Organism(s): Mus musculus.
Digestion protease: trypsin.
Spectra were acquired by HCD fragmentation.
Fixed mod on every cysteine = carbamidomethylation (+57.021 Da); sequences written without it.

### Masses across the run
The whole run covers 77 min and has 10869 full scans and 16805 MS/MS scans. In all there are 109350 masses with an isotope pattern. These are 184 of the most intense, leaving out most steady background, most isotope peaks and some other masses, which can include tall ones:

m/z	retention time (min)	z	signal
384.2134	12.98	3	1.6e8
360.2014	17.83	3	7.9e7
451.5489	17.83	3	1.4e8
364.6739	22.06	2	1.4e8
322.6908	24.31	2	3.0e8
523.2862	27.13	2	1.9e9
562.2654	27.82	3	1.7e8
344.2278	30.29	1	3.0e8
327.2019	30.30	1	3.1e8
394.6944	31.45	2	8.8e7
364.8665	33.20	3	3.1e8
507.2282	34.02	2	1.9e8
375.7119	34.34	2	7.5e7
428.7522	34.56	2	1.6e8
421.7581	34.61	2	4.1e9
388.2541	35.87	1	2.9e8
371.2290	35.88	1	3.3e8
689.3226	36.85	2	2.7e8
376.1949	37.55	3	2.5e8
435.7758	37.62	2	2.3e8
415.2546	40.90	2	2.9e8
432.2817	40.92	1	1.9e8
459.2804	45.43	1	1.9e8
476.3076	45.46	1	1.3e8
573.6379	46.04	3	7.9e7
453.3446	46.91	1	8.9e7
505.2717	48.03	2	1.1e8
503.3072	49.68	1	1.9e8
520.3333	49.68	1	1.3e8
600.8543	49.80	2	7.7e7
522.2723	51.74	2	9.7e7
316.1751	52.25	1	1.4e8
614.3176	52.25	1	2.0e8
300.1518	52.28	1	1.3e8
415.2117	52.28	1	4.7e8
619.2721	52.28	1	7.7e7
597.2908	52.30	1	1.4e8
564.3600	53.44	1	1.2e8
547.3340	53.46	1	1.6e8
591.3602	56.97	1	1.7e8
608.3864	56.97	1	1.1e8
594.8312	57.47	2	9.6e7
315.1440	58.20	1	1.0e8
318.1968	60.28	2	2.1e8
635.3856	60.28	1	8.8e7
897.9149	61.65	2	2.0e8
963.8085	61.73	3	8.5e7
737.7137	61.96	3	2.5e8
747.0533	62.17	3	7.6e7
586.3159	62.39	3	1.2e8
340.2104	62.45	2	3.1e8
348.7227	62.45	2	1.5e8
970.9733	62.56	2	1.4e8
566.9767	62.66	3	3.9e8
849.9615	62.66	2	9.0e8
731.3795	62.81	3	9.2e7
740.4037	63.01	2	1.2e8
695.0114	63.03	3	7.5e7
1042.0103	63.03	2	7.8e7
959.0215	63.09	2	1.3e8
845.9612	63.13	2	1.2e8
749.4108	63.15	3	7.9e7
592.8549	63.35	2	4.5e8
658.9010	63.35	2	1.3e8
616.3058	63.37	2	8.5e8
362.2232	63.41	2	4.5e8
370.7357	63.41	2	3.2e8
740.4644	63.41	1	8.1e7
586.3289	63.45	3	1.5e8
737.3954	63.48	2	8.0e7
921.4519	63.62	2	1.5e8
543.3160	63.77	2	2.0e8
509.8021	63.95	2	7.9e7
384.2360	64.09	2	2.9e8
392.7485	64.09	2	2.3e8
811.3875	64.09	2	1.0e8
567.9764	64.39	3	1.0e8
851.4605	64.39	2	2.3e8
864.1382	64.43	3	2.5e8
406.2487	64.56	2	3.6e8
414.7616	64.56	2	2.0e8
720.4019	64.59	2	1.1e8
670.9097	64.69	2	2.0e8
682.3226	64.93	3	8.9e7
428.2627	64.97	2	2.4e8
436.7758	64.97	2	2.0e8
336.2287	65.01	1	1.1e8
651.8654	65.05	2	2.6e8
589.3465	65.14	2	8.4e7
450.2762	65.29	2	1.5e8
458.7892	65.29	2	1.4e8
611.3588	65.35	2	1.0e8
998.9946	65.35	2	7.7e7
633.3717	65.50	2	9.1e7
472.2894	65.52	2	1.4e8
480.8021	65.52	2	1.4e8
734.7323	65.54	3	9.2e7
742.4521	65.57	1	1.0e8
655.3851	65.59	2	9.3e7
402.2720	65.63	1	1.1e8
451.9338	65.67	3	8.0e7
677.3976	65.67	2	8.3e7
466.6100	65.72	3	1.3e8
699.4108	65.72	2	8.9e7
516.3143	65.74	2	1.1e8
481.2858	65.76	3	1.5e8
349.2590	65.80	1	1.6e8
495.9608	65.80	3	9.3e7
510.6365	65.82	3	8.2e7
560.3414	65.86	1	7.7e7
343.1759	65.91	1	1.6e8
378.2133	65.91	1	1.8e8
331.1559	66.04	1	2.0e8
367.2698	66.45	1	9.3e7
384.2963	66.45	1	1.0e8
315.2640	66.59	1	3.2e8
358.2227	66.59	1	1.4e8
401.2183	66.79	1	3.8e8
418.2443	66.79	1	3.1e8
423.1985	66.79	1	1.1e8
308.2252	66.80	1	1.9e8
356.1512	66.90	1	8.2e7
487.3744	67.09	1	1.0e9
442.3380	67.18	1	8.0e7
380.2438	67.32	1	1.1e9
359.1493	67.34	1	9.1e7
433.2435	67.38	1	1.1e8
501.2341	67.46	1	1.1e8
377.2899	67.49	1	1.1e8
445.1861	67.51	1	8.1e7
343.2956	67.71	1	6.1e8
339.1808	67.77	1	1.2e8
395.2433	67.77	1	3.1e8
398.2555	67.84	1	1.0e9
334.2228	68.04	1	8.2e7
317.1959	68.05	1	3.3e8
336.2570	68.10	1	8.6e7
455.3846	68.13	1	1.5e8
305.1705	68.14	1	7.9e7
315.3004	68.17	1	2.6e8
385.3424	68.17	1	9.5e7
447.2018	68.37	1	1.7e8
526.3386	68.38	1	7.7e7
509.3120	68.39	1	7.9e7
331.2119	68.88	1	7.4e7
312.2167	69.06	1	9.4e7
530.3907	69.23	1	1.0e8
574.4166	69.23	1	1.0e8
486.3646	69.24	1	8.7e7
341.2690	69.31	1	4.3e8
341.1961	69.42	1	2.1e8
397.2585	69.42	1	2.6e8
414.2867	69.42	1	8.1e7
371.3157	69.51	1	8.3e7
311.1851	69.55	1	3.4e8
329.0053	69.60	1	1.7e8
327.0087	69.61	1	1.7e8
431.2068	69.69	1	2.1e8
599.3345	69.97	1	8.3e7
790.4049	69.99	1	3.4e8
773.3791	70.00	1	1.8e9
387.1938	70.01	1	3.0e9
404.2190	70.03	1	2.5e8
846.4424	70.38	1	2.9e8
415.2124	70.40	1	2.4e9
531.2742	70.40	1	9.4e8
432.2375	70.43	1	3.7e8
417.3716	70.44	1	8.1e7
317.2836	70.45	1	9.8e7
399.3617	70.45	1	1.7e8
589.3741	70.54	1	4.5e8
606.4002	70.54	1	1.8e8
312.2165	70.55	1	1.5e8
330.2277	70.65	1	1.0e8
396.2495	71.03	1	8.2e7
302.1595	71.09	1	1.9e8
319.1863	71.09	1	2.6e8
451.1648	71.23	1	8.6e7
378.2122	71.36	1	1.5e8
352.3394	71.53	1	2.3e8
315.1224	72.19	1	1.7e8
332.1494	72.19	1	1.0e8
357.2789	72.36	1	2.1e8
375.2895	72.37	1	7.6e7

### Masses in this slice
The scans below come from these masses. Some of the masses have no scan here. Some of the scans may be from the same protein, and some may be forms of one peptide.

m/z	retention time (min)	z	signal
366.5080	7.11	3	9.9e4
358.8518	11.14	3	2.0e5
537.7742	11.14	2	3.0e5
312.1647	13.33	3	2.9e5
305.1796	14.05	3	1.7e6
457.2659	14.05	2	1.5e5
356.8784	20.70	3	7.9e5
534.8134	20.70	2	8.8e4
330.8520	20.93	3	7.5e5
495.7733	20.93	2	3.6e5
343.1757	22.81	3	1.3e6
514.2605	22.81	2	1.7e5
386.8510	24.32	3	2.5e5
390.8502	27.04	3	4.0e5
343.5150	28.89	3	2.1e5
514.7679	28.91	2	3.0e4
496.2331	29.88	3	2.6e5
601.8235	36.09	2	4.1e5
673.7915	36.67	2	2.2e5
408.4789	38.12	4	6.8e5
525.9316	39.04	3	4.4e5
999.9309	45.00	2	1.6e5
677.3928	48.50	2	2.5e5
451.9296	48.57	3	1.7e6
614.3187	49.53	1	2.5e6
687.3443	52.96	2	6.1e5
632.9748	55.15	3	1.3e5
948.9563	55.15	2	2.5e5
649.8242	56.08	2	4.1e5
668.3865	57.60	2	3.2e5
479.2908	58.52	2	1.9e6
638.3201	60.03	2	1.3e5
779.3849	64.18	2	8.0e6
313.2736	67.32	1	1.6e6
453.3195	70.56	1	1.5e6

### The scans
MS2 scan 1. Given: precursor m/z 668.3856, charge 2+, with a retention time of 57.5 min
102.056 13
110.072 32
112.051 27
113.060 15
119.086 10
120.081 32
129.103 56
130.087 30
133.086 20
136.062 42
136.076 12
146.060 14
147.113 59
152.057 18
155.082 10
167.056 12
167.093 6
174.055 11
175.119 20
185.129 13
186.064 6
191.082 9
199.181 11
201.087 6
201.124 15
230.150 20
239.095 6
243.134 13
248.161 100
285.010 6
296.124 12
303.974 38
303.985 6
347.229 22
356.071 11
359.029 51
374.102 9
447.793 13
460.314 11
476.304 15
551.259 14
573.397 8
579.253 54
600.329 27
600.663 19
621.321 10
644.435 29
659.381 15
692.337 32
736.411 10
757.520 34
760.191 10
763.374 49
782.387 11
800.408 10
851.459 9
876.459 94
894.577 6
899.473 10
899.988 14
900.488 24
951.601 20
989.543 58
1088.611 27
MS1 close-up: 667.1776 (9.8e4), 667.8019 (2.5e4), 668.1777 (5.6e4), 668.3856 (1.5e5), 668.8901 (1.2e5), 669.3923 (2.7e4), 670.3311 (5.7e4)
Peptide candidates:
1. E(-18.01)TTAGHLALLVTK, 30%
2. ET(-18.01)TAGHLALLVTK, 30%
3. ETT(-18.01)AGHLALLVTK, 30%
Same sequence; the site is what is uncertain.
Source protein: Solute carrier family 12 member 5 (Slc12a5, Q91V14)
Assigned peaks for the leading candidate: 110.072 is immonium H, 129.103 is y(1)-H2O, 130.087 is y(1)-NH3, 147.113 is y(1), 185.129 is int(LA), 201.124 is int(VT), 230.150 is y(2)-H2O, 248.161 is y(2), 296.124 is b(3)-H2O, 347.229 is y(3), 447.793 is y(8)++, 460.314 is y(4), 476.304 is y(9)++, 551.259 is a(6), 573.397 is y(5), 579.253 is b(6), 644.435 is y(6), 659.381 is p-H2O++, 692.337 is b(7), 757.520 is y(7), 763.374 is b(8), 876.459 is b(9), 894.577 is y(8), 951.601 is y(9), 989.543 is b(10), 1088.611 is b(11)

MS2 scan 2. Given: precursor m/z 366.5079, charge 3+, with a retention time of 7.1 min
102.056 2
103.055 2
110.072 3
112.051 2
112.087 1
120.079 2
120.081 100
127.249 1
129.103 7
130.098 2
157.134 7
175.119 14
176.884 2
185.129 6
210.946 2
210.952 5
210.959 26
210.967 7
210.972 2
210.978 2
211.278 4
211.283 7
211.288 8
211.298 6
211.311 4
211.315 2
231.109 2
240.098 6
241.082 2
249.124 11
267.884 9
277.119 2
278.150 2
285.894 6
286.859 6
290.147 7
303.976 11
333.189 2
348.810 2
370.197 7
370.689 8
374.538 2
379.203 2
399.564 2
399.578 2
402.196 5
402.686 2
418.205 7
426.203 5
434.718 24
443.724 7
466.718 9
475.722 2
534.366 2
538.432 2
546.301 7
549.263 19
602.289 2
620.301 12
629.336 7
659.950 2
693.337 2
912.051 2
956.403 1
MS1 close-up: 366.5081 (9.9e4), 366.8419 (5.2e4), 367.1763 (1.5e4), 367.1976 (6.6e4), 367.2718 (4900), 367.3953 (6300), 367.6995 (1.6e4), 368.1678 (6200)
Peptide candidates:
1. FEQM(+15.99)KQDR, 99%
Source protein: Polyadenylate-binding protein 1 (Pabpc1, P29341)
Assigned peaks: 102.056 is immonium E, 112.087 is immonium R-NH3, 120.081 is immonium F, 175.119 is y(1), 249.124 is a(2), 277.119 is b(2), 290.147 is y(2), 402.196 is y(6)-H2O++, 402.686 is y(6)-NH3++, 418.205 is y(3), 443.724 is y(7)-CH4SO++, 466.718 is y(7)-H2O++, 475.722 is y(7)++, 546.301 is y(4), 629.336 is y(5)-CH4SO, 693.337 is y(5)

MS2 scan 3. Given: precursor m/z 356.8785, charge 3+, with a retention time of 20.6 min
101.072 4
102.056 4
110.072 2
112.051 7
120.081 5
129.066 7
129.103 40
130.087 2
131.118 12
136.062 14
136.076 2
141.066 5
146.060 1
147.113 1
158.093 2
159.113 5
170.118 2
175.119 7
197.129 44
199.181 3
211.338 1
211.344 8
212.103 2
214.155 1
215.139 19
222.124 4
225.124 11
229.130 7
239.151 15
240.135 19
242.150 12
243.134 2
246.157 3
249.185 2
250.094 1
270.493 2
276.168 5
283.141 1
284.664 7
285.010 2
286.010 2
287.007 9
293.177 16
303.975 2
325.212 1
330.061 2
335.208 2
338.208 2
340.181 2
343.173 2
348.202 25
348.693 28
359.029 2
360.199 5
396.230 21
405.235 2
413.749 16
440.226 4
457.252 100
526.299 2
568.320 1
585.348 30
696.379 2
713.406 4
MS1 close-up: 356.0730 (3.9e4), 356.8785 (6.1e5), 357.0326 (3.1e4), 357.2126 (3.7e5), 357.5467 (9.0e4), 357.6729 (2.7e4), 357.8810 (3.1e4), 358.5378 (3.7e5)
Peptide candidates:
1. ELLQKPNAR, 99%
Source protein: Metabotropic glutamate receptor 3 (Grm3, Q9QYS2)
Assigned peaks: 101.072 is immonium Q, 102.056 is a(1), 158.093 is y(1)-NH3, 175.119 is y(1), 212.103 is int(PN), 214.155 is int(LQ-CO), 215.139 is a(2), 225.124 is b(2)-H2O, 229.130 is y(4)++, 242.150 is int(LQ), 243.134 is b(2), 246.157 is y(2), 276.168 is y(7)+++, 283.141 is int(PNA), 284.664 is y(5)-NH3++, 293.177 is y(5)++, 338.208 is b(3)-H2O, 343.173 is y(3)-NH3, 348.693 is y(6)-NH3++, 360.199 is y(3), 405.235 is y(7)-NH3++, 413.749 is y(7)++, 440.226 is y(4)-NH3, 457.252 is y(4), 568.320 is y(5)-NH3, 585.348 is y(5), 696.379 is y(6)-NH3, 713.406 is y(6)

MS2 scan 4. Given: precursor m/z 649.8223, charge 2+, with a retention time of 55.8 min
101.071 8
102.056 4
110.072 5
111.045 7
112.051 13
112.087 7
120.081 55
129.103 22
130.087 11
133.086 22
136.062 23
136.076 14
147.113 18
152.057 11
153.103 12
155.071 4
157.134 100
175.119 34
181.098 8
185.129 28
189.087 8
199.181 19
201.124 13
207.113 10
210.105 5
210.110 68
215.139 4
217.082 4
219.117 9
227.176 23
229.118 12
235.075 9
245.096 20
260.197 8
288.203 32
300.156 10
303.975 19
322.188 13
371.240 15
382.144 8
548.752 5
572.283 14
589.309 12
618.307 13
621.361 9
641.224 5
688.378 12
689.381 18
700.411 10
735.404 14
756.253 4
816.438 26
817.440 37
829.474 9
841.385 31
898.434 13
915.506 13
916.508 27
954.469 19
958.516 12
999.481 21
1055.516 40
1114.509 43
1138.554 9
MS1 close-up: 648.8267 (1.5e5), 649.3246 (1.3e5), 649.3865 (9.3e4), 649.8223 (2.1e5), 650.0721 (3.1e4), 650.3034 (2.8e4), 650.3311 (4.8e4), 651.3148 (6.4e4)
Peptide candidates:
1. ALDTM(+31.99)NFDVIK, 90%
Source protein: Polyadenylate-binding protein 1 (Pabpc1, P29341)
Assigned peaks: 120.081 is immonium F, 129.103 is y(1)-H2O, 130.087 is y(1)-NH3, 147.113 is y(1), 157.134 is a(2), 185.129 is b(2), 260.197 is y(2), 300.156 is b(3), 548.752 is y(9)-H2O++, 621.361 is y(5), 735.404 is y(6), 898.434 is y(7), 999.481 is y(8), 1114.509 is y(9)

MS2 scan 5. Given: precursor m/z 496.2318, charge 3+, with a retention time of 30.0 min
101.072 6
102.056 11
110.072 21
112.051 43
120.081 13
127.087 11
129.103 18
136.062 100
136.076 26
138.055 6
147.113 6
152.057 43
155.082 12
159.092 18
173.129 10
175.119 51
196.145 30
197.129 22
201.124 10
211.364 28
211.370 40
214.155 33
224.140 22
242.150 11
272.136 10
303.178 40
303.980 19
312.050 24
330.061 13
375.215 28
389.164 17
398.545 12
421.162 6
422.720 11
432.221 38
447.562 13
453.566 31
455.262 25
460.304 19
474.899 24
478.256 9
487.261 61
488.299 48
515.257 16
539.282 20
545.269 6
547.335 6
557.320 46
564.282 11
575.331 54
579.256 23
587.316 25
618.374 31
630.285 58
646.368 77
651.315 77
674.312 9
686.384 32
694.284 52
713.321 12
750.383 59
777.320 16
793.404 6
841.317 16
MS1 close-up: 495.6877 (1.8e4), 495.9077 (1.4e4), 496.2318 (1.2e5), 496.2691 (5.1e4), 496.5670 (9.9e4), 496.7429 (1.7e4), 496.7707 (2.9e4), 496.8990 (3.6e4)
Peptide candidates:
1. RFALSAM(+15.99)DM(+15.99)EQR, 99%
Source protein: Glutaminase kidney isoform, mitochondrial (Gls, D3Z7P3)
Assigned peaks: 101.072 is immonium Q, 102.056 is immonium E, 120.081 is immonium F, 175.119 is y(1), 303.178 is y(2), 375.215 is b(3), 389.164 is y(6)-CH4SO++, 421.162 is y(6)++, 432.221 is y(3), 460.304 is a(4), 474.899 is p-CH4SO+++, 488.299 is b(4), 515.257 is y(4)-CH4SO, 547.335 is a(5), 557.320 is b(5)-H2O, 575.331 is b(5), 579.256 is y(4), 618.374 is a(6), 630.285 is y(5)-CH4SO, 646.368 is b(6), 694.284 is y(5), 777.320 is y(6)-CH4SO, 793.404 is b(7), 841.317 is y(6)

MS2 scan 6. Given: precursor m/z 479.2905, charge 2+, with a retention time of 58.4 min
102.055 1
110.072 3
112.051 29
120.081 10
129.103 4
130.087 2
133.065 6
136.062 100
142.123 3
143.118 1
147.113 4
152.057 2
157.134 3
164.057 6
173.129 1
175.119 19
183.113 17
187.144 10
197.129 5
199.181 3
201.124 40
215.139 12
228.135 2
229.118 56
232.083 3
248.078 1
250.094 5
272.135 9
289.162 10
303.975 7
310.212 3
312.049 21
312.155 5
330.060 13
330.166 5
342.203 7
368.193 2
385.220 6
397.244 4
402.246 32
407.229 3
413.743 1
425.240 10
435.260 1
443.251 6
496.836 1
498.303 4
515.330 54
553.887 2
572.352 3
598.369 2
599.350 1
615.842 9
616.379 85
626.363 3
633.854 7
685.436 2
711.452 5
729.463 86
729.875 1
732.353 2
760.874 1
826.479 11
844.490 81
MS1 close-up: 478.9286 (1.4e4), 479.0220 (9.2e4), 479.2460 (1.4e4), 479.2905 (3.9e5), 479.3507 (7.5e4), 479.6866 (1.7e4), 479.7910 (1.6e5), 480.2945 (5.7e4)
Peptide candidates:
1. IDLTLLNR, 99%
Source protein: Pre-mRNA-processing-splicing factor 8 (Prpf8, Q99PV0)
Assigned peaks: 175.119 is y(1), 187.144 is int(LT-CO), 197.129 is int(LT-H2O), 201.124 is a(2), 215.139 is int(LT), 228.135 is int(LN), 229.118 is b(2), 272.135 is y(2)-NH3, 289.162 is y(2), 312.155 is int(DLT-H2O), 330.166 is int(DLT), 342.203 is b(3), 385.220 is y(3)-NH3, 402.246 is y(3), 413.743 is y(7)-H2O++, 425.240 is b(4)-H2O, 443.251 is b(4), 498.303 is y(4)-NH3, 515.330 is y(4), 598.369 is y(5)-H2O, 599.350 is y(5)-NH3, 616.379 is y(5), 711.452 is y(6)-H2O, 729.463 is y(6), 826.479 is y(7)-H2O, 844.490 is y(7)

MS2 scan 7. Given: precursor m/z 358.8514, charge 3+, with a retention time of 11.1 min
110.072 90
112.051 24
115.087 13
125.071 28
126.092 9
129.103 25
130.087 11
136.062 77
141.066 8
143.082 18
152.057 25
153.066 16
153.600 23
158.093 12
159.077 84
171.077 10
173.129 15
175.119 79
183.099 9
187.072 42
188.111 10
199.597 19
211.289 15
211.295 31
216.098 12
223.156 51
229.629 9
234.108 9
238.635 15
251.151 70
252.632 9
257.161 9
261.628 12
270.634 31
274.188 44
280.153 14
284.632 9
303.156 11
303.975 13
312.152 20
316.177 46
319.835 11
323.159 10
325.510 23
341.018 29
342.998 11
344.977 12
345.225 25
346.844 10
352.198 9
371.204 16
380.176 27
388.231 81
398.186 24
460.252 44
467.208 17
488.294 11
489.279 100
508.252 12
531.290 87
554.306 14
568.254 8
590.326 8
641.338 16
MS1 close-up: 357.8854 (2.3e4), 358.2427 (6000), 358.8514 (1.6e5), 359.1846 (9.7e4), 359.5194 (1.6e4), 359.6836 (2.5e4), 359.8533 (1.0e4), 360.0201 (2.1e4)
Peptide candidates:
1. HIM(+15.99)STTNVR, 99%
Source protein: Vesicular glutamate transporter 1 (Slc17a7, Q3TXX4)
Assigned peaks: 110.072 is immonium H, 158.093 is y(1)-NH3, 175.119 is y(1), 199.597 is b(3)++, 216.098 is int(TN), 223.156 is a(2), 234.108 is b(4)-H2O++, 251.151 is b(2), 257.161 is y(2)-NH3, 274.188 is y(2), 284.632 is b(5)-H2O++, 371.204 is y(3)-NH3, 380.176 is b(3)-H2O, 388.231 is y(3), 398.186 is b(3), 467.208 is b(4)-H2O, 489.279 is y(4), 568.254 is b(5)-H2O, 590.326 is y(5)

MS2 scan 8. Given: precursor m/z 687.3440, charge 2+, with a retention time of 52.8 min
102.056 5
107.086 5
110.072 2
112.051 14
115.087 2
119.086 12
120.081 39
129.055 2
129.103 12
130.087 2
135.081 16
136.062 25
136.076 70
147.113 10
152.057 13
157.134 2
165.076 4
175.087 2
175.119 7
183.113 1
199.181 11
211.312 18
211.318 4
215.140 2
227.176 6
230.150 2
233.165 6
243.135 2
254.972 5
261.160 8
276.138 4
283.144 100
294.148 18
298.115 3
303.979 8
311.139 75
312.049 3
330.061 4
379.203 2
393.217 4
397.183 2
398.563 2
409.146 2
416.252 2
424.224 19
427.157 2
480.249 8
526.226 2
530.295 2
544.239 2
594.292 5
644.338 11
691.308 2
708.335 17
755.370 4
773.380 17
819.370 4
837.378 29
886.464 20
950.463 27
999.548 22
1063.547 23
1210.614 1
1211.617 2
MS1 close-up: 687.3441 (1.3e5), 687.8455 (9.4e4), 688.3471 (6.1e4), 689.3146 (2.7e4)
Peptide candidates:
1. YFLLENNSVM(+15.99)K, 99%
Source protein: Inactive dipeptidyl peptidase 10 (Dpp10, Q6NXK7)
Assigned peaks: 102.056 is immonium E, 120.081 is immonium F, 129.103 is y(1)-H2O, 130.087 is y(1)-NH3, 136.076 is immonium Y, 147.113 is y(1), 199.181 is int(LL-CO), 215.140 is int(LE-CO), 227.176 is int(LL), 230.150 is y(2)-CH4SO, 233.165 is int(FL-CO), 243.135 is int(LE), 261.160 is int(FL), 276.138 is y(2)-H2O, 283.144 is a(2), 294.148 is y(2), 311.139 is b(2), 393.217 is y(3), 416.252 is y(4)-CH4SO, 424.224 is b(3), 480.249 is y(4), 530.295 is y(5)-CH4SO, 594.292 is y(5), 644.338 is y(6)-CH4SO, 691.308 is y(6)-NH3, 708.335 is y(6), 773.380 is y(7)-CH4SO, 819.370 is y(7)-H2O, 837.378 is y(7), 886.464 is y(8)-CH4SO, 950.463 is y(8), 999.548 is y(9)-CH4SO, 1063.547 is y(9), 1210.614 is y(10), 1211.617 is y(10) isotope

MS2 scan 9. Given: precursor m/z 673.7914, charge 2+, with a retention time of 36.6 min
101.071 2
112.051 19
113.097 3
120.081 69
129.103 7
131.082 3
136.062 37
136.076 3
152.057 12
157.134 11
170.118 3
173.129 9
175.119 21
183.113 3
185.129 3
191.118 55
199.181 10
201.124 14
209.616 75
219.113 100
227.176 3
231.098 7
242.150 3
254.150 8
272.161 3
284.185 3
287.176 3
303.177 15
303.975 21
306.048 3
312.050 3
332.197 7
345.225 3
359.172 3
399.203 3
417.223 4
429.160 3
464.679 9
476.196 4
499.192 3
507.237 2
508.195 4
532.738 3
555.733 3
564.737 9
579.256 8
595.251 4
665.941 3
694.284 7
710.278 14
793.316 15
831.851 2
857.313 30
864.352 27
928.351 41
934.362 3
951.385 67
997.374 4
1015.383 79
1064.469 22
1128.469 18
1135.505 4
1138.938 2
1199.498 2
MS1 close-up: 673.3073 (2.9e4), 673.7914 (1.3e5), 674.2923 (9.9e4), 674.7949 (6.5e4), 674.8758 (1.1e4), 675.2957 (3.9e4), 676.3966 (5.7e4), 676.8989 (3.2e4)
Peptide candidates:
1. FALSAM(+15.99)DM(+31.99)EQR, 90%
Source protein: Glutaminase kidney isoform, mitochondrial (Gls, D3Z7P3)
Assigned peaks: 101.071 is immonium Q, 120.081 is immonium F, 157.134 is int(AL-CO), 173.129 is int(LS-CO), 175.119 is y(1), 183.113 is int(LS-H2O), 185.129 is int(AL), 191.118 is a(2), 201.124 is int(LS), 219.113 is b(2), 254.150 is int(ALS-H2O), 272.161 is int(ALS), 303.177 is y(2), 332.197 is b(3), 429.160 is y(6)++, 464.679 is y(7)++, 476.196 is y(8)-CH4SO++, 499.192 is y(8)-H2O++, 508.195 is y(8)++, 532.738 is y(9)-CH4SO++, 555.733 is y(9)-H2O++, 564.737 is y(9)++, 595.251 is y(4), 710.278 is y(5), 793.316 is y(6)-CH4SO, 857.313 is y(6), 864.352 is y(7)-CH4SO, 928.351 is y(7), 951.385 is y(8)-CH4SO, 997.374 is y(8)-H2O, 1015.383 is y(8), 1064.469 is y(9)-CH4SO, 1128.469 is y(9), 1135.505 is y(10)-CH4SO, 1199.498 is y(10)

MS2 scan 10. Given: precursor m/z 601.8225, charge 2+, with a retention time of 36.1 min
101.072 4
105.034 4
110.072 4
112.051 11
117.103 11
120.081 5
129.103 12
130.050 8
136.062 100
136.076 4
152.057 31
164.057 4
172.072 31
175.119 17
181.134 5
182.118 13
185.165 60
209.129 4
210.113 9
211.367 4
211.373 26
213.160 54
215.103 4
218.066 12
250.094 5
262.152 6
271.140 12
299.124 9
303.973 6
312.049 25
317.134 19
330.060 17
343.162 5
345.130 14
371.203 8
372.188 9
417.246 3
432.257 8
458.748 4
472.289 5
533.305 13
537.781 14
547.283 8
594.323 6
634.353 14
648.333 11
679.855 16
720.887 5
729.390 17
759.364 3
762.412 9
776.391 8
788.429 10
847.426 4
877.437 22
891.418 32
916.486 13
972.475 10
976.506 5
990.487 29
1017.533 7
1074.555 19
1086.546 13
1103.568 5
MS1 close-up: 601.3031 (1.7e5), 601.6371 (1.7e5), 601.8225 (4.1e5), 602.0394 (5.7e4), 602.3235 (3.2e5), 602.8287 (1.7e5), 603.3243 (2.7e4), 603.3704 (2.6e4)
Peptide candidates:
1. VLVEGGSEEKR, 90%
Source protein: TOG array regulator of axonemal microtubules protein 1 (Togaram1, Q6A070)
Assigned peaks: 175.119 is y(1), 185.165 is a(2), 213.160 is b(2), 343.162 is int(VEGG), 432.257 is y(3), 648.333 is y(5), 891.418 is y(8), 972.475 is y(9)-H2O, 990.487 is y(9), 1086.546 is y(10)-NH3, 1103.568 is y(10)

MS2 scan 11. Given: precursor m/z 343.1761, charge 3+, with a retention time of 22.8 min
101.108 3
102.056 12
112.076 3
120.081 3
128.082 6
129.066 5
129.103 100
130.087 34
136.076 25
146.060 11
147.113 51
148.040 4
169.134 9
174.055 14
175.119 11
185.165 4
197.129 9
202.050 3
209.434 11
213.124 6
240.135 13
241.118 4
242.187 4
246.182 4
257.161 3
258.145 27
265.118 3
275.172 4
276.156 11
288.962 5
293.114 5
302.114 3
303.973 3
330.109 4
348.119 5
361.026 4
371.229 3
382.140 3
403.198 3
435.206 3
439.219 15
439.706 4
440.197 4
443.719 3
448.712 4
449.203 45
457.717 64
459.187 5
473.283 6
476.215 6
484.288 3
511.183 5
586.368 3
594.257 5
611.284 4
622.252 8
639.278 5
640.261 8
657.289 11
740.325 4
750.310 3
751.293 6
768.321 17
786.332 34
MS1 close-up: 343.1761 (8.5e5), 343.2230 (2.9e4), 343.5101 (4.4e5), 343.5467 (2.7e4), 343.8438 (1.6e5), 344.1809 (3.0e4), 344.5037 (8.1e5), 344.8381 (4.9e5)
Peptide candidates:
1. IKEW(+31.99)YEK, 90%
Source protein: Keratin, type I cytoskeletal 10 (KRT10, P13645, Homo sapiens) (or a close relative), a common contaminant
Assigned peaks: 101.108 is immonium K, 102.056 is immonium E, 129.103 is y(1)-H2O, 130.087 is y(1)-NH3, 136.076 is immonium Y, 147.113 is y(1), 242.187 is b(2), 258.145 is y(2)-H2O, 265.118 is int(YE-CO), 276.156 is y(2), 293.114 is int(YE), 330.109 is int(EW(+31.99)-H2O), 348.119 is int(EW(+31.99)), 371.229 is b(3), 382.140 is int(W(+31.99)Y), 439.219 is y(3), 448.712 is y(6)-H2O++, 449.203 is y(6)-NH3++, 457.717 is y(6)++, 476.215 is int(KEW(+31.99)), 511.183 is int(EW(+31.99)Y), 639.278 is y(4)-H2O, 640.261 is y(4)-NH3, 657.289 is y(4), 768.321 is y(5)-H2O, 786.332 is y(5)

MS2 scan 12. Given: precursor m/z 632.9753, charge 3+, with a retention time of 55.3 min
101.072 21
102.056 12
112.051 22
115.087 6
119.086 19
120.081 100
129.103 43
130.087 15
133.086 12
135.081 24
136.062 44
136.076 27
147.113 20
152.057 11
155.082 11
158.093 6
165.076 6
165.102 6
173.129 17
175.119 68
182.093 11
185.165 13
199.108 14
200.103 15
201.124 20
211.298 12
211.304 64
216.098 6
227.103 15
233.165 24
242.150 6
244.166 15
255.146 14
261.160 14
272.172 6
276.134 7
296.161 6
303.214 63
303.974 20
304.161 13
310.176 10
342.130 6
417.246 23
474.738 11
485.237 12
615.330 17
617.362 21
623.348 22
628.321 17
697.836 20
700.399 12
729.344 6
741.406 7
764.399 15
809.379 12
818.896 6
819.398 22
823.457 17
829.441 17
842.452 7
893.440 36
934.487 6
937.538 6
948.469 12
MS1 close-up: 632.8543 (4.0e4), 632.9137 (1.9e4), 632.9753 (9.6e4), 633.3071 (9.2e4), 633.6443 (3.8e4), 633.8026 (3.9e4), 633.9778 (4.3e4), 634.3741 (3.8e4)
Peptide candidates:
1. LSNTSPEFQEM(+15.99)SLLER, 99%
Source protein: Phosphatidylinositol-3-phosphatase SAC1 (Sacm1l, Q9EP69)
Assigned peaks: 101.072 is immonium Q, 102.056 is immonium E, 120.081 is immonium F, 158.093 is y(1)-NH3, 173.129 is a(2), 175.119 is y(1), 201.124 is b(2), 304.161 is y(2), 417.246 is y(3), 485.237 is b(5)-H2O, 617.362 is y(5), 697.836 is y(11)++, 700.399 is y(6)-CH4SO, 729.344 is b(7), 764.399 is y(6), 829.441 is y(7)-CH4SO, 893.440 is y(7)

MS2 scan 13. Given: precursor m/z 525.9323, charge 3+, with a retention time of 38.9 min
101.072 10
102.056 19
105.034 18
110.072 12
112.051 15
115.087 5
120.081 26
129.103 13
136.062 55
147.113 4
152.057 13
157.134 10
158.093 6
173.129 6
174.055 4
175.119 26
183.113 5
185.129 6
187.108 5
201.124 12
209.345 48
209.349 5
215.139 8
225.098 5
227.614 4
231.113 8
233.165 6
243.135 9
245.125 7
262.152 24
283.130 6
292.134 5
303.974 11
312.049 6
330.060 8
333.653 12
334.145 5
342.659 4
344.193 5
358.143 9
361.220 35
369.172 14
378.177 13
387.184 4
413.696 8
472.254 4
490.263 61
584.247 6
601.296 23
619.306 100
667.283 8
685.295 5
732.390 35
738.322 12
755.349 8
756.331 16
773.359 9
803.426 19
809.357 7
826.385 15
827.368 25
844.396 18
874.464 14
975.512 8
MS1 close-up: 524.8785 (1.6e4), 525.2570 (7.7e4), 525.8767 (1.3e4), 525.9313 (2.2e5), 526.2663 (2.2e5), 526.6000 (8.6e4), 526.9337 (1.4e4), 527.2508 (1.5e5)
Peptide candidates:
1. QFSHTTAALEEVSR, 99%
Source protein: Reticulon-3 (Rtn3, Q9ES97)
Assigned peaks: 101.072 is a(1), 102.056 is immonium E, 110.072 is immonium H, 120.081 is immonium F, 157.134 is int(AL-CO), 158.093 is y(1)-NH3, 175.119 is y(1), 185.129 is int(AL), 187.108 is int(VS), 215.139 is int(LE-CO), 225.098 is int(SH), 243.135 is int(LE), 245.125 is y(2)-NH3, 262.152 is y(2), 292.134 is b(5)-H2O++, 342.659 is b(6)-H2O++, 344.193 is y(3)-NH3, 361.220 is y(3), 378.177 is b(7)-H2O++, 387.184 is b(7)++, 413.696 is b(8)-H2O++, 472.254 is y(4)-H2O, 490.263 is y(4), 584.247 is b(5)-NH3, 601.296 is y(5)-H2O, 619.306 is y(5), 685.295 is b(6)-NH3, 732.390 is y(6), 755.349 is b(7)-H2O, 756.331 is b(7)-NH3, 773.359 is b(7), 803.426 is y(7), 826.385 is b(8)-H2O, 827.368 is b(8)-NH3, 844.396 is b(8), 874.464 is y(8), 975.512 is y(9)

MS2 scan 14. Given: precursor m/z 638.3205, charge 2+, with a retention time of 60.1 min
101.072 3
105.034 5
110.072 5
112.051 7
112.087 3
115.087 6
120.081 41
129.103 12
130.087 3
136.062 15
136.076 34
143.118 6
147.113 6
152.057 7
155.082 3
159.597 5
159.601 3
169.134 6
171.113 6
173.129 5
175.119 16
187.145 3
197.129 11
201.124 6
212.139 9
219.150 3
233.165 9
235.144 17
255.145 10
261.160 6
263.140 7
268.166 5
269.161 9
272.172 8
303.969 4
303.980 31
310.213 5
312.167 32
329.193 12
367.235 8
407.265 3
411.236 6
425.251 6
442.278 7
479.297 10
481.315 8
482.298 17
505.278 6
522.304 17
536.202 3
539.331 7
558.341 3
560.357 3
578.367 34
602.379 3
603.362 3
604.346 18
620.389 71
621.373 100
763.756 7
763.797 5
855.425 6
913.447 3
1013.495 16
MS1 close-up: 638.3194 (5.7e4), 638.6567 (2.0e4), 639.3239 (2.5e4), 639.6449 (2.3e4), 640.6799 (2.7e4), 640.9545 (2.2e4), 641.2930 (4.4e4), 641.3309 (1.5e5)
Peptide candidates:
1. VYSADGEFLFK, 40%
Source protein: Tripartite motif-containing protein 3 (Trim3, Q9R1R2), if the peptide is right
Assigned peaks: 120.081 is immonium F, 129.103 is y(1)-H2O, 130.087 is y(1)-NH3, 136.076 is immonium Y, 147.113 is y(1), 235.144 is a(2), 263.140 is b(2), 407.265 is y(3), 855.425 is y(7), 1013.495 is y(9)

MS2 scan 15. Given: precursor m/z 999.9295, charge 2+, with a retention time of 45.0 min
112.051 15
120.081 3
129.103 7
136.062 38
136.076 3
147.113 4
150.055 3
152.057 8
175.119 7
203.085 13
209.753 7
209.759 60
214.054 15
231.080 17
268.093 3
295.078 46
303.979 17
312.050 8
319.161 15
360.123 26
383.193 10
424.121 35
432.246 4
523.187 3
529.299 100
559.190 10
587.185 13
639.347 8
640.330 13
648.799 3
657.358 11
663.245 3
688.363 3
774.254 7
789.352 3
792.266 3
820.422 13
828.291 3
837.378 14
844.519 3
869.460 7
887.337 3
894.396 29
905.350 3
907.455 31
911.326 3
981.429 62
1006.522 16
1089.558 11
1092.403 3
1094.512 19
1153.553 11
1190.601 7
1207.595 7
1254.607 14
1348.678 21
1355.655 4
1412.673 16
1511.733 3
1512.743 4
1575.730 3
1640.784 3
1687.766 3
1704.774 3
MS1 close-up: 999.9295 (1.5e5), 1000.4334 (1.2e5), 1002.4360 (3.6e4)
Peptide candidates:
1. MM(+31.99)EYGTTM(+15.99)VSYQPLGDK, 50%
2. M(+31.99)MEYGTTM(+15.99)VSYQPLGDK, 40%
Same sequence; the site is what is uncertain.
Source protein: Glutamate decarboxylase 2 (Gad2, P48320)
Assigned peaks for the leading candidate: 129.103 is y(1)-H2O, 136.076 is immonium Y, 147.113 is y(1), 295.078 is b(2), 319.161 is y(3), 383.193 is int(PLGD), 424.121 is b(3), 432.246 is y(4), 529.299 is y(5), 559.190 is a(4), 587.185 is b(4), 639.347 is y(6)-H2O, 640.330 is y(6)-NH3, 657.358 is y(6), 820.422 is y(7), 828.291 is b(7)-H2O, 907.455 is y(8), 1006.522 is y(9), 1089.558 is y(10)-CH4SO, 1092.403 is b(9), 1153.553 is y(10), 1190.601 is y(11)-CH4SO, 1254.607 is y(11), 1348.678 is y(13)-CH4SO, 1355.655 is y(12), 1412.673 is y(13), 1511.733 is y(14)-CH4SO, 1512.743 is y(14)-CH4SO isotope, 1575.730 is y(14), 1640.784 is y(15)-CH4SO, 1687.766 is y(15)-NH3, 1704.774 is y(15)

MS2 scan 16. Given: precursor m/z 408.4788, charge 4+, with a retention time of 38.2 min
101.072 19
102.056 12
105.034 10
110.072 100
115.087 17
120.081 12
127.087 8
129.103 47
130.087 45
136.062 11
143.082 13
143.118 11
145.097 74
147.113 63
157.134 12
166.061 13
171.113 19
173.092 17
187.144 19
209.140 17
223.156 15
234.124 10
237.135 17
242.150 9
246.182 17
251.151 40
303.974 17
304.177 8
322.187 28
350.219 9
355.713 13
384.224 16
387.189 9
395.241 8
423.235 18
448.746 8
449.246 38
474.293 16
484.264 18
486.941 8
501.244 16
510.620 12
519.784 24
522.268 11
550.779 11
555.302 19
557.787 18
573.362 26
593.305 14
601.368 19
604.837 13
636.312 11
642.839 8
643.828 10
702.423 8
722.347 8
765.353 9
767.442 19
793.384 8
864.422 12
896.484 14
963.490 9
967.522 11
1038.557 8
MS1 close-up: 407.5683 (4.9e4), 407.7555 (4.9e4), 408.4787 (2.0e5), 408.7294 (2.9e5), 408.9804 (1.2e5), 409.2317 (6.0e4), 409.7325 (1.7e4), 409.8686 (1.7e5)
Peptide candidates:
1. TALHVAAAEGHVEVVK, 99%
Source protein: Glutaminase kidney isoform, mitochondrial (Gls, D3Z7P3)
Assigned peaks: 102.056 is immonium E, 110.072 is immonium H, 115.087 is int(AA-CO), 129.103 is y(1)-H2O, 130.087 is y(1)-NH3, 143.082 is int(AA), 143.118 is int(VA-CO), 145.097 is a(2), 147.113 is y(1), 171.113 is int(VA), 173.092 is b(2), 209.140 is int(HV-CO), 223.156 is int(LH-CO), 237.135 is int(HV), 242.150 is int(VAA), 246.182 is y(2), 251.151 is int(LH), 322.187 is int(ALH), 350.219 is int(LHV), 355.713 is y(6)++, 384.224 is y(7)++, 395.241 is a(4), 423.235 is b(4), 448.746 is y(8)++, 449.246 is y(13)+++, 474.293 is y(4), 484.264 is y(9)++, 486.941 is y(14)+++, 510.620 is y(15)+++, 519.784 is y(10)++, 555.302 is y(11)++, 573.362 is y(5), 604.837 is y(12)++, 643.828 is b(13)++, 767.442 is y(7), 896.484 is y(8), 967.522 is y(9), 1038.557 is y(10)

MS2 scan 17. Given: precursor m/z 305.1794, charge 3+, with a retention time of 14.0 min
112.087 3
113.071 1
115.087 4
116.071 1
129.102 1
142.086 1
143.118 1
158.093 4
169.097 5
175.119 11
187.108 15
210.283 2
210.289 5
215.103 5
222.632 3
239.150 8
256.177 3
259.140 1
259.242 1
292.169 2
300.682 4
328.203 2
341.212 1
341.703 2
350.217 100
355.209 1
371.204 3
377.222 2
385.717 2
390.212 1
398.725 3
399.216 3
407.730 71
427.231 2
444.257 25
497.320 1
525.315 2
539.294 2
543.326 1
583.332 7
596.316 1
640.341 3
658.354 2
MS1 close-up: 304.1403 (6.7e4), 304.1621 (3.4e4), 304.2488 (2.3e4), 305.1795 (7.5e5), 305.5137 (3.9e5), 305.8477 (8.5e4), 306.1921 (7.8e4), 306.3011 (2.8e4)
Peptide candidates:
1. VDVRPATR, 99%
Source protein: Cleavage and polyadenylation specificity factor subunit 7 (Cpsf7, Q8BTV2)
Assigned peaks: 112.087 is immonium R-NH3, 158.093 is y(1)-NH3, 169.097 is int(PA), 175.119 is y(1), 187.108 is a(2), 215.103 is b(2), 222.632 is y(4)++, 256.177 is int(VR), 259.140 is y(2)-NH3, 292.169 is y(5)-NH3++, 300.682 is y(5)++, 341.212 is y(6)-H2O++, 341.703 is y(6)-NH3++, 350.217 is y(6)++, 371.204 is int(DVR), 398.725 is y(7)-H2O++, 399.216 is y(7)-NH3++, 407.730 is y(7)++, 427.231 is y(4)-NH3, 444.257 is y(4), 583.332 is y(5)-NH3

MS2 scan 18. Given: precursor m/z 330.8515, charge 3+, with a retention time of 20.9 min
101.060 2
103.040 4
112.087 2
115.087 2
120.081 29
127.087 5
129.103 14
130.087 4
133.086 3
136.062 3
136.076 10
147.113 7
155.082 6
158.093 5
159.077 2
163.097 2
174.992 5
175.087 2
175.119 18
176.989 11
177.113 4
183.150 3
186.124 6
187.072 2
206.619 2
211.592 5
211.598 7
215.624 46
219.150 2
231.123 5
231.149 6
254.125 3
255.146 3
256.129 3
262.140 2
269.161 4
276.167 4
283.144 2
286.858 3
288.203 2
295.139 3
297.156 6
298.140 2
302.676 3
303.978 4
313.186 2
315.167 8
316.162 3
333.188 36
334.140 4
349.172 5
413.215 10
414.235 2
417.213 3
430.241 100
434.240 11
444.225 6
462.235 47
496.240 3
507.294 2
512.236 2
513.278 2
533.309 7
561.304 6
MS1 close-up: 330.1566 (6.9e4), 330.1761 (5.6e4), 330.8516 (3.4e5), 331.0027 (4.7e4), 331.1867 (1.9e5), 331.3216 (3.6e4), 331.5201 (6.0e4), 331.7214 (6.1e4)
Peptide candidates:
1. KGEFVPGTR, 99%
Source protein: RNA-binding protein Nova-1 (Nova1, Q9JKN6)
Assigned peaks: 112.087 is immonium R-NH3, 120.081 is immonium F, 127.087 is int(PG-CO), 155.082 is int(PG), 158.093 is y(1)-NH3, 159.077 is int(GT), 175.119 is y(1), 186.124 is b(2), 187.072 is int(GE), 206.619 is y(4)-H2O++, 215.624 is y(4)++, 256.129 is int(PGT), 276.167 is y(2), 297.156 is b(3)-H2O, 298.140 is b(3)-NH3, 315.167 is b(3), 316.162 is y(3)-NH3, 333.188 is y(3), 334.140 is int(GEF), 413.215 is y(4)-NH3, 430.241 is y(4), 434.240 is a(4), 444.225 is b(4)-H2O, 462.235 is b(4), 533.309 is a(5), 561.304 is b(5)

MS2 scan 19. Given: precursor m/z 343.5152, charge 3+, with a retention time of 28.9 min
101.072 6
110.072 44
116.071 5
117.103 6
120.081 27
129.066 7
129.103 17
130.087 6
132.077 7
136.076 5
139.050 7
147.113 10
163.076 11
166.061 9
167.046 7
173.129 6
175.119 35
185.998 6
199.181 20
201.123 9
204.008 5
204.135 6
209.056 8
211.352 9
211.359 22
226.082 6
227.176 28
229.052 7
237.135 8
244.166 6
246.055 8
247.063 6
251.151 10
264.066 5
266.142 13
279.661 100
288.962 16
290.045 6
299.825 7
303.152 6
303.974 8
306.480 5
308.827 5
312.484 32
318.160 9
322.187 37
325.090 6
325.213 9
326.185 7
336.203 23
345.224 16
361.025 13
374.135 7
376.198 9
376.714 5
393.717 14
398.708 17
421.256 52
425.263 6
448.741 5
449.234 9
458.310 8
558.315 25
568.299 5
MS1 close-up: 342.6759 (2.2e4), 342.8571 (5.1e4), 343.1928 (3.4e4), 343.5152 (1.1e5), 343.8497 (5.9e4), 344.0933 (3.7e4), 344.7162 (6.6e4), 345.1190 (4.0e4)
Peptide candidates:
1. NQDIHVFR, 99%
Source protein: Probable phospholipid-transporting ATPase IIA (Atp9a, O70228)
Assigned peaks: 101.072 is immonium Q, 110.072 is immonium H, 120.081 is immonium F, 175.119 is y(1), 226.082 is b(2)-NH3, 237.135 is int(HV), 251.151 is int(IH), 279.661 is y(4)++, 322.187 is y(2), 336.203 is y(5)++, 393.717 is y(6)++, 421.256 is y(3), 448.741 is y(7)-H2O++, 449.234 is y(7)-NH3++, 558.315 is y(4)

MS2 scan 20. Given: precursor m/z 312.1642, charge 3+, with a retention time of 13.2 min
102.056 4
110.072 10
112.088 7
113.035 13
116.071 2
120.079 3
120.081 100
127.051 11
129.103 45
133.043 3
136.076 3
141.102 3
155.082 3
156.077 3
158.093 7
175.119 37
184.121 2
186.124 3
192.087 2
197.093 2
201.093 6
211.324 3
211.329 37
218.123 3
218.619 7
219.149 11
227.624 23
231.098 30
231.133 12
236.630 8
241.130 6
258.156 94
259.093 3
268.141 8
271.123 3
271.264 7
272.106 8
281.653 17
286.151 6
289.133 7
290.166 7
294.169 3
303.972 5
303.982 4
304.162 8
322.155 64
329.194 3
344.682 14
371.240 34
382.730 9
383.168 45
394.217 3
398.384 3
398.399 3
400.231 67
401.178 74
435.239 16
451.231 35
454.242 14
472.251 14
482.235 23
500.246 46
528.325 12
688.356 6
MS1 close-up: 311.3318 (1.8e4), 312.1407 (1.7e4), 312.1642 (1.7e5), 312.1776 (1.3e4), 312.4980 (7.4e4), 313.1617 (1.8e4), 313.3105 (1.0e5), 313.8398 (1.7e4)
Peptide candidates:
1. ERDVIM(+15.99)R, 98%
Source protein: Eukaryotic initiation factor 4A-II (Eif4a2, P10630) (or a close relative)
Assigned peaks: 102.056 is a(1), 112.088 is immonium R-NH3, 158.093 is y(1)-NH3, 175.119 is y(1), 186.124 is y(3)-CH4SO++, 192.087 is b(3)-H2O++, 201.093 is b(3)++, 218.123 is y(3)++, 258.156 is a(2), 268.141 is b(2)-H2O, 286.151 is b(2), 322.155 is y(2), 371.240 is y(3)-CH4SO, 383.168 is b(3)-H2O, 394.217 is y(6)-H2O++, 401.178 is b(3), 435.239 is y(3), 472.251 is a(4), 482.235 is b(4)-H2O, 500.246 is b(4)

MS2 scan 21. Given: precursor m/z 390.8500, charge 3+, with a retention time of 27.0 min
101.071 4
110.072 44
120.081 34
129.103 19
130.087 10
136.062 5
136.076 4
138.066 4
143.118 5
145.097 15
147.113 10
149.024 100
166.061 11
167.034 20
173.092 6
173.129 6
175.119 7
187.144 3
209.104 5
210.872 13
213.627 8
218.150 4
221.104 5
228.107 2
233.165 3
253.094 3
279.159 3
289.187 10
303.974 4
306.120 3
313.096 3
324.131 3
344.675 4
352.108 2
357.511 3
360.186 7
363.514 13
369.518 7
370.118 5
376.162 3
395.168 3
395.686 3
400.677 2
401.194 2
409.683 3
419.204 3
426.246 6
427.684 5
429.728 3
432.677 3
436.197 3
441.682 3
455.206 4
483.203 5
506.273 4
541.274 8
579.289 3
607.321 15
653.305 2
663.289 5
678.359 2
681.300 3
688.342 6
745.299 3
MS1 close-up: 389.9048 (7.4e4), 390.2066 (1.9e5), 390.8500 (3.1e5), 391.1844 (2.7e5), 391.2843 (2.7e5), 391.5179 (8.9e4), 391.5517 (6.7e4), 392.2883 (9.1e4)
Peptide candidates:
1. (+27.99)-HM(+15.99)GLFDHAAK, 85%
Source protein: Isocitrate dehydrogenase [NAD] subunit alpha, mitochondrial (Idh3a, Q9D6R2)
Assigned peaks: 110.072 is immonium H, 120.081 is immonium F, 129.103 is y(1)-H2O, 130.087 is y(1)-NH3, 138.066 is a(1), 145.097 is y(3)++, 147.113 is y(1), 166.061 is b(1), 213.627 is y(4)++, 218.150 is y(2), 289.187 is y(3), 306.120 is b(3)-CH4SO, 313.096 is b(2), 324.131 is int(DHA), 344.675 is y(6)++, 352.108 is b(3)-H2O, 369.518 is p-CH4SO+++, 370.118 is b(3), 395.168 is int(DHAA), 419.204 is b(4)-CH4SO, 426.246 is y(4), 429.728 is y(8)++, 432.677 is b(7)-H2O++, 441.682 is b(7)++, 455.206 is a(4), 483.203 is b(4), 541.274 is y(5), 681.300 is b(6)-CH4SO, 688.342 is y(6), 745.299 is b(6)

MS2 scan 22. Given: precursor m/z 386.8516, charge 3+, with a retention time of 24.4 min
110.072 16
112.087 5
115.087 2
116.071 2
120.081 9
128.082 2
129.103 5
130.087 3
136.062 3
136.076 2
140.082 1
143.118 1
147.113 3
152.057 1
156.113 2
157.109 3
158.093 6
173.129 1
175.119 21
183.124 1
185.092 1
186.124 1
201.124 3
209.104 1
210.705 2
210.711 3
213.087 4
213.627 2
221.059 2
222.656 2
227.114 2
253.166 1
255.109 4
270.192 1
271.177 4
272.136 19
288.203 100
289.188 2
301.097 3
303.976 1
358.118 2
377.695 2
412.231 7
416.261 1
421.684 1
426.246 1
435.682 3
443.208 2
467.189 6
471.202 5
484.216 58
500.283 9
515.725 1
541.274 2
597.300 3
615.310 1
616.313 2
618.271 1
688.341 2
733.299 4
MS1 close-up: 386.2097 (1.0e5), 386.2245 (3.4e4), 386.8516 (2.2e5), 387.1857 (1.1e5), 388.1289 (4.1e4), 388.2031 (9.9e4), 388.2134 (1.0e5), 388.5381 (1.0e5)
Relative to scan 21, this peptide measures about 12.00 Da lighter. Recurring here: scan 21's y(1), y(3), y(4), y(4)++, y(5) and y(6). Moved by the same mass, divided by the ion's charge: scan 21's b(2) to 301.097, b(3) to 358.118, b(4) to 471.202, b(6) to 733.299, b(7)++ to 435.682.
Peptide candidates:
1. HM(+31.99)GLFDHAAK, 75%
Source protein: Isocitrate dehydrogenase [NAD] subunit alpha, mitochondrial (Idh3a, Q9D6R2), if the peptide is right
Assigned peaks: 110.072 is immonium H, 120.081 is immonium F, 129.103 is y(1)-H2O, 130.087 is y(1)-NH3, 147.113 is y(1), 201.124 is y(2)-NH3, 213.627 is y(4)++, 271.177 is y(3)-H2O, 289.188 is y(3), 301.097 is b(2), 358.118 is b(3), 426.246 is y(4), 435.682 is b(7)++, 443.208 is a(4), 471.202 is b(4), 541.274 is y(5), 618.271 is b(5), 688.341 is y(6), 733.299 is b(6)

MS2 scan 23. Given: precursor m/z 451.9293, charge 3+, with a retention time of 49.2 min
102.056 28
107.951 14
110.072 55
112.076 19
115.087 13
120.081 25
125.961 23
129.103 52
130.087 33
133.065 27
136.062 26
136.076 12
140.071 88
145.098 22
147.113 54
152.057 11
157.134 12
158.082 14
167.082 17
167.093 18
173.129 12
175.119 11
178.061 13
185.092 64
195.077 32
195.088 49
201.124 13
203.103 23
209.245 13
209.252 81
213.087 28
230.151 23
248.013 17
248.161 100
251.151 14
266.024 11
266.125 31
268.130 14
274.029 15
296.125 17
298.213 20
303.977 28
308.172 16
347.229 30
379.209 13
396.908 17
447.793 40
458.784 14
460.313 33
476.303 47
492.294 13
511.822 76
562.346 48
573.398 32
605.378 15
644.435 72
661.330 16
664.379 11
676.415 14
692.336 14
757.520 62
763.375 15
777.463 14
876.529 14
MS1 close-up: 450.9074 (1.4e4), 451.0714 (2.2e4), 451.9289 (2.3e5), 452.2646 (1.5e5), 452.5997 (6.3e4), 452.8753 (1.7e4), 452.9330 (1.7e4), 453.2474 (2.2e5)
Peptide candidates:
1. ETTAGHLALLVTK, 99%
Source protein: Solute carrier family 12 member 5 (Slc12a5, Q91V14)
Assigned peaks: 102.056 is a(1), 110.072 is immonium H, 129.103 is y(1)-H2O, 130.087 is y(1)-NH3, 147.113 is y(1), 167.093 is int(GH-CO), 173.129 is int(VT-CO), 195.088 is int(GH), 201.124 is int(VT), 203.103 is a(2), 213.087 is b(2)-H2O, 230.151 is y(2)-H2O, 248.161 is y(2), 251.151 is int(HL), 266.125 is int(AGH), 298.213 is int(LAL), 308.172 is int(GHL), 347.229 is y(3), 379.209 is int(AGHL), 447.793 is y(8)++, 460.313 is y(4), 476.303 is y(9)++, 511.822 is y(10)++, 562.346 is y(11)++, 573.398 is y(5), 644.435 is y(6), 692.336 is b(7)-H2O, 757.520 is y(7), 763.375 is b(8)-H2O

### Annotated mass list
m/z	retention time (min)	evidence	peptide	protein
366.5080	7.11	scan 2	FEQM(+15.99)KQDR	Pabpc1
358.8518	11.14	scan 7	HIM(+15.99)STTNVR	Slc17a7
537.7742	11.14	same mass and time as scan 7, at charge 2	HIM(+15.99)STTNVR	Slc17a7
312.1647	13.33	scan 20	ERDVIM(+15.99)R	Eif4a2 (or a close relative)
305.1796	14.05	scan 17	VDVRPATR	Cpsf7
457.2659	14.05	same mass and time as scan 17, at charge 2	VDVRPATR	Cpsf7
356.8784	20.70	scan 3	ELLQKPNAR	Grm3
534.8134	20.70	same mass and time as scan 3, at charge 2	ELLQKPNAR	Grm3
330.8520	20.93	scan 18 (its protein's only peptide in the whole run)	KGEFVPGTR	Nova1 (rests on one peptide)
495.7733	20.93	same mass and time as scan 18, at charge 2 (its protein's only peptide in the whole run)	KGEFVPGTR	Nova1 (rests on one peptide)
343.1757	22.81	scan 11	IKEW(+31.99)YEK	KRT10 of Homo sapiens (or a close relative), a contaminant
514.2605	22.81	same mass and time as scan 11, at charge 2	IKEW(+31.99)YEK	KRT10 of Homo sapiens (or a close relative), a contaminant
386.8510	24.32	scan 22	HM(+31.99)GLFDHAAK (uncertain)	Idh3a, if the peptide is right
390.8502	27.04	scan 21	(+27.99)-HM(+15.99)GLFDHAAK	Idh3a
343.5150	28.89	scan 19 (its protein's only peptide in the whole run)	NQDIHVFR	Atp9a (rests on one peptide)
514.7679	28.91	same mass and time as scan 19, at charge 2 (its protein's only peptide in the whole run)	NQDIHVFR	Atp9a (rests on one peptide)
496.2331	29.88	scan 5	RFALSAM(+15.99)DM(+15.99)EQR	Gls
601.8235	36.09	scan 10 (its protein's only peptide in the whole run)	VLVEGGSEEKR	Togaram1 (rests on one peptide)
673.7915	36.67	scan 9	FALSAM(+15.99)DM(+31.99)EQR	Gls
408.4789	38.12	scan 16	TALHVAAAEGHVEVVK	Gls
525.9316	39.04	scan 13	QFSHTTAALEEVSR	Rtn3
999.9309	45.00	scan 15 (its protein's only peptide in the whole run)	MM(+31.99)EYGTTM(+15.99)VSYQPLGDK (site uncertain)	Gad2 (rests on one peptide)
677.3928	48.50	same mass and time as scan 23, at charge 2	ETTAGHLALLVTK	Slc12a5
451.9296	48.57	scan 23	ETTAGHLALLVTK	Slc12a5
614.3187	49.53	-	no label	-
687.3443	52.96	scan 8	YFLLENNSVM(+15.99)K	Dpp10
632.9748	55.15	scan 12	LSNTSPEFQEM(+15.99)SLLER	Sacm1l
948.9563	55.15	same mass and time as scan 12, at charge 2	LSNTSPEFQEM(+15.99)SLLER	Sacm1l
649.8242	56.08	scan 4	ALDTM(+31.99)NFDVIK	Pabpc1
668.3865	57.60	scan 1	E(-18.01)TTAGHLALLVTK (site uncertain)	Slc12a5
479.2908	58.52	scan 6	IDLTLLNR	Prpf8
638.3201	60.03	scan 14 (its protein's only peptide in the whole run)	VYSADGEFLFK (only a guess)	Trim3, if the peptide is right (rests on one peptide)
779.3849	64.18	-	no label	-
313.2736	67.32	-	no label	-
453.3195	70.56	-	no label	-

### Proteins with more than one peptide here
- Scans 2 and 4: 2 peptides of Polyadenylate-binding protein 1 (Pabpc1, P29341). These scans cover residues 68-78 and 280-287 of its 636 residues.
- Scans 5, 9 and 16: 3 peptides of Glutaminase kidney isoform, mitochondrial (Gls, D3Z7P3). These scans cover residues 576-587 and 593-608 of its 674 residues.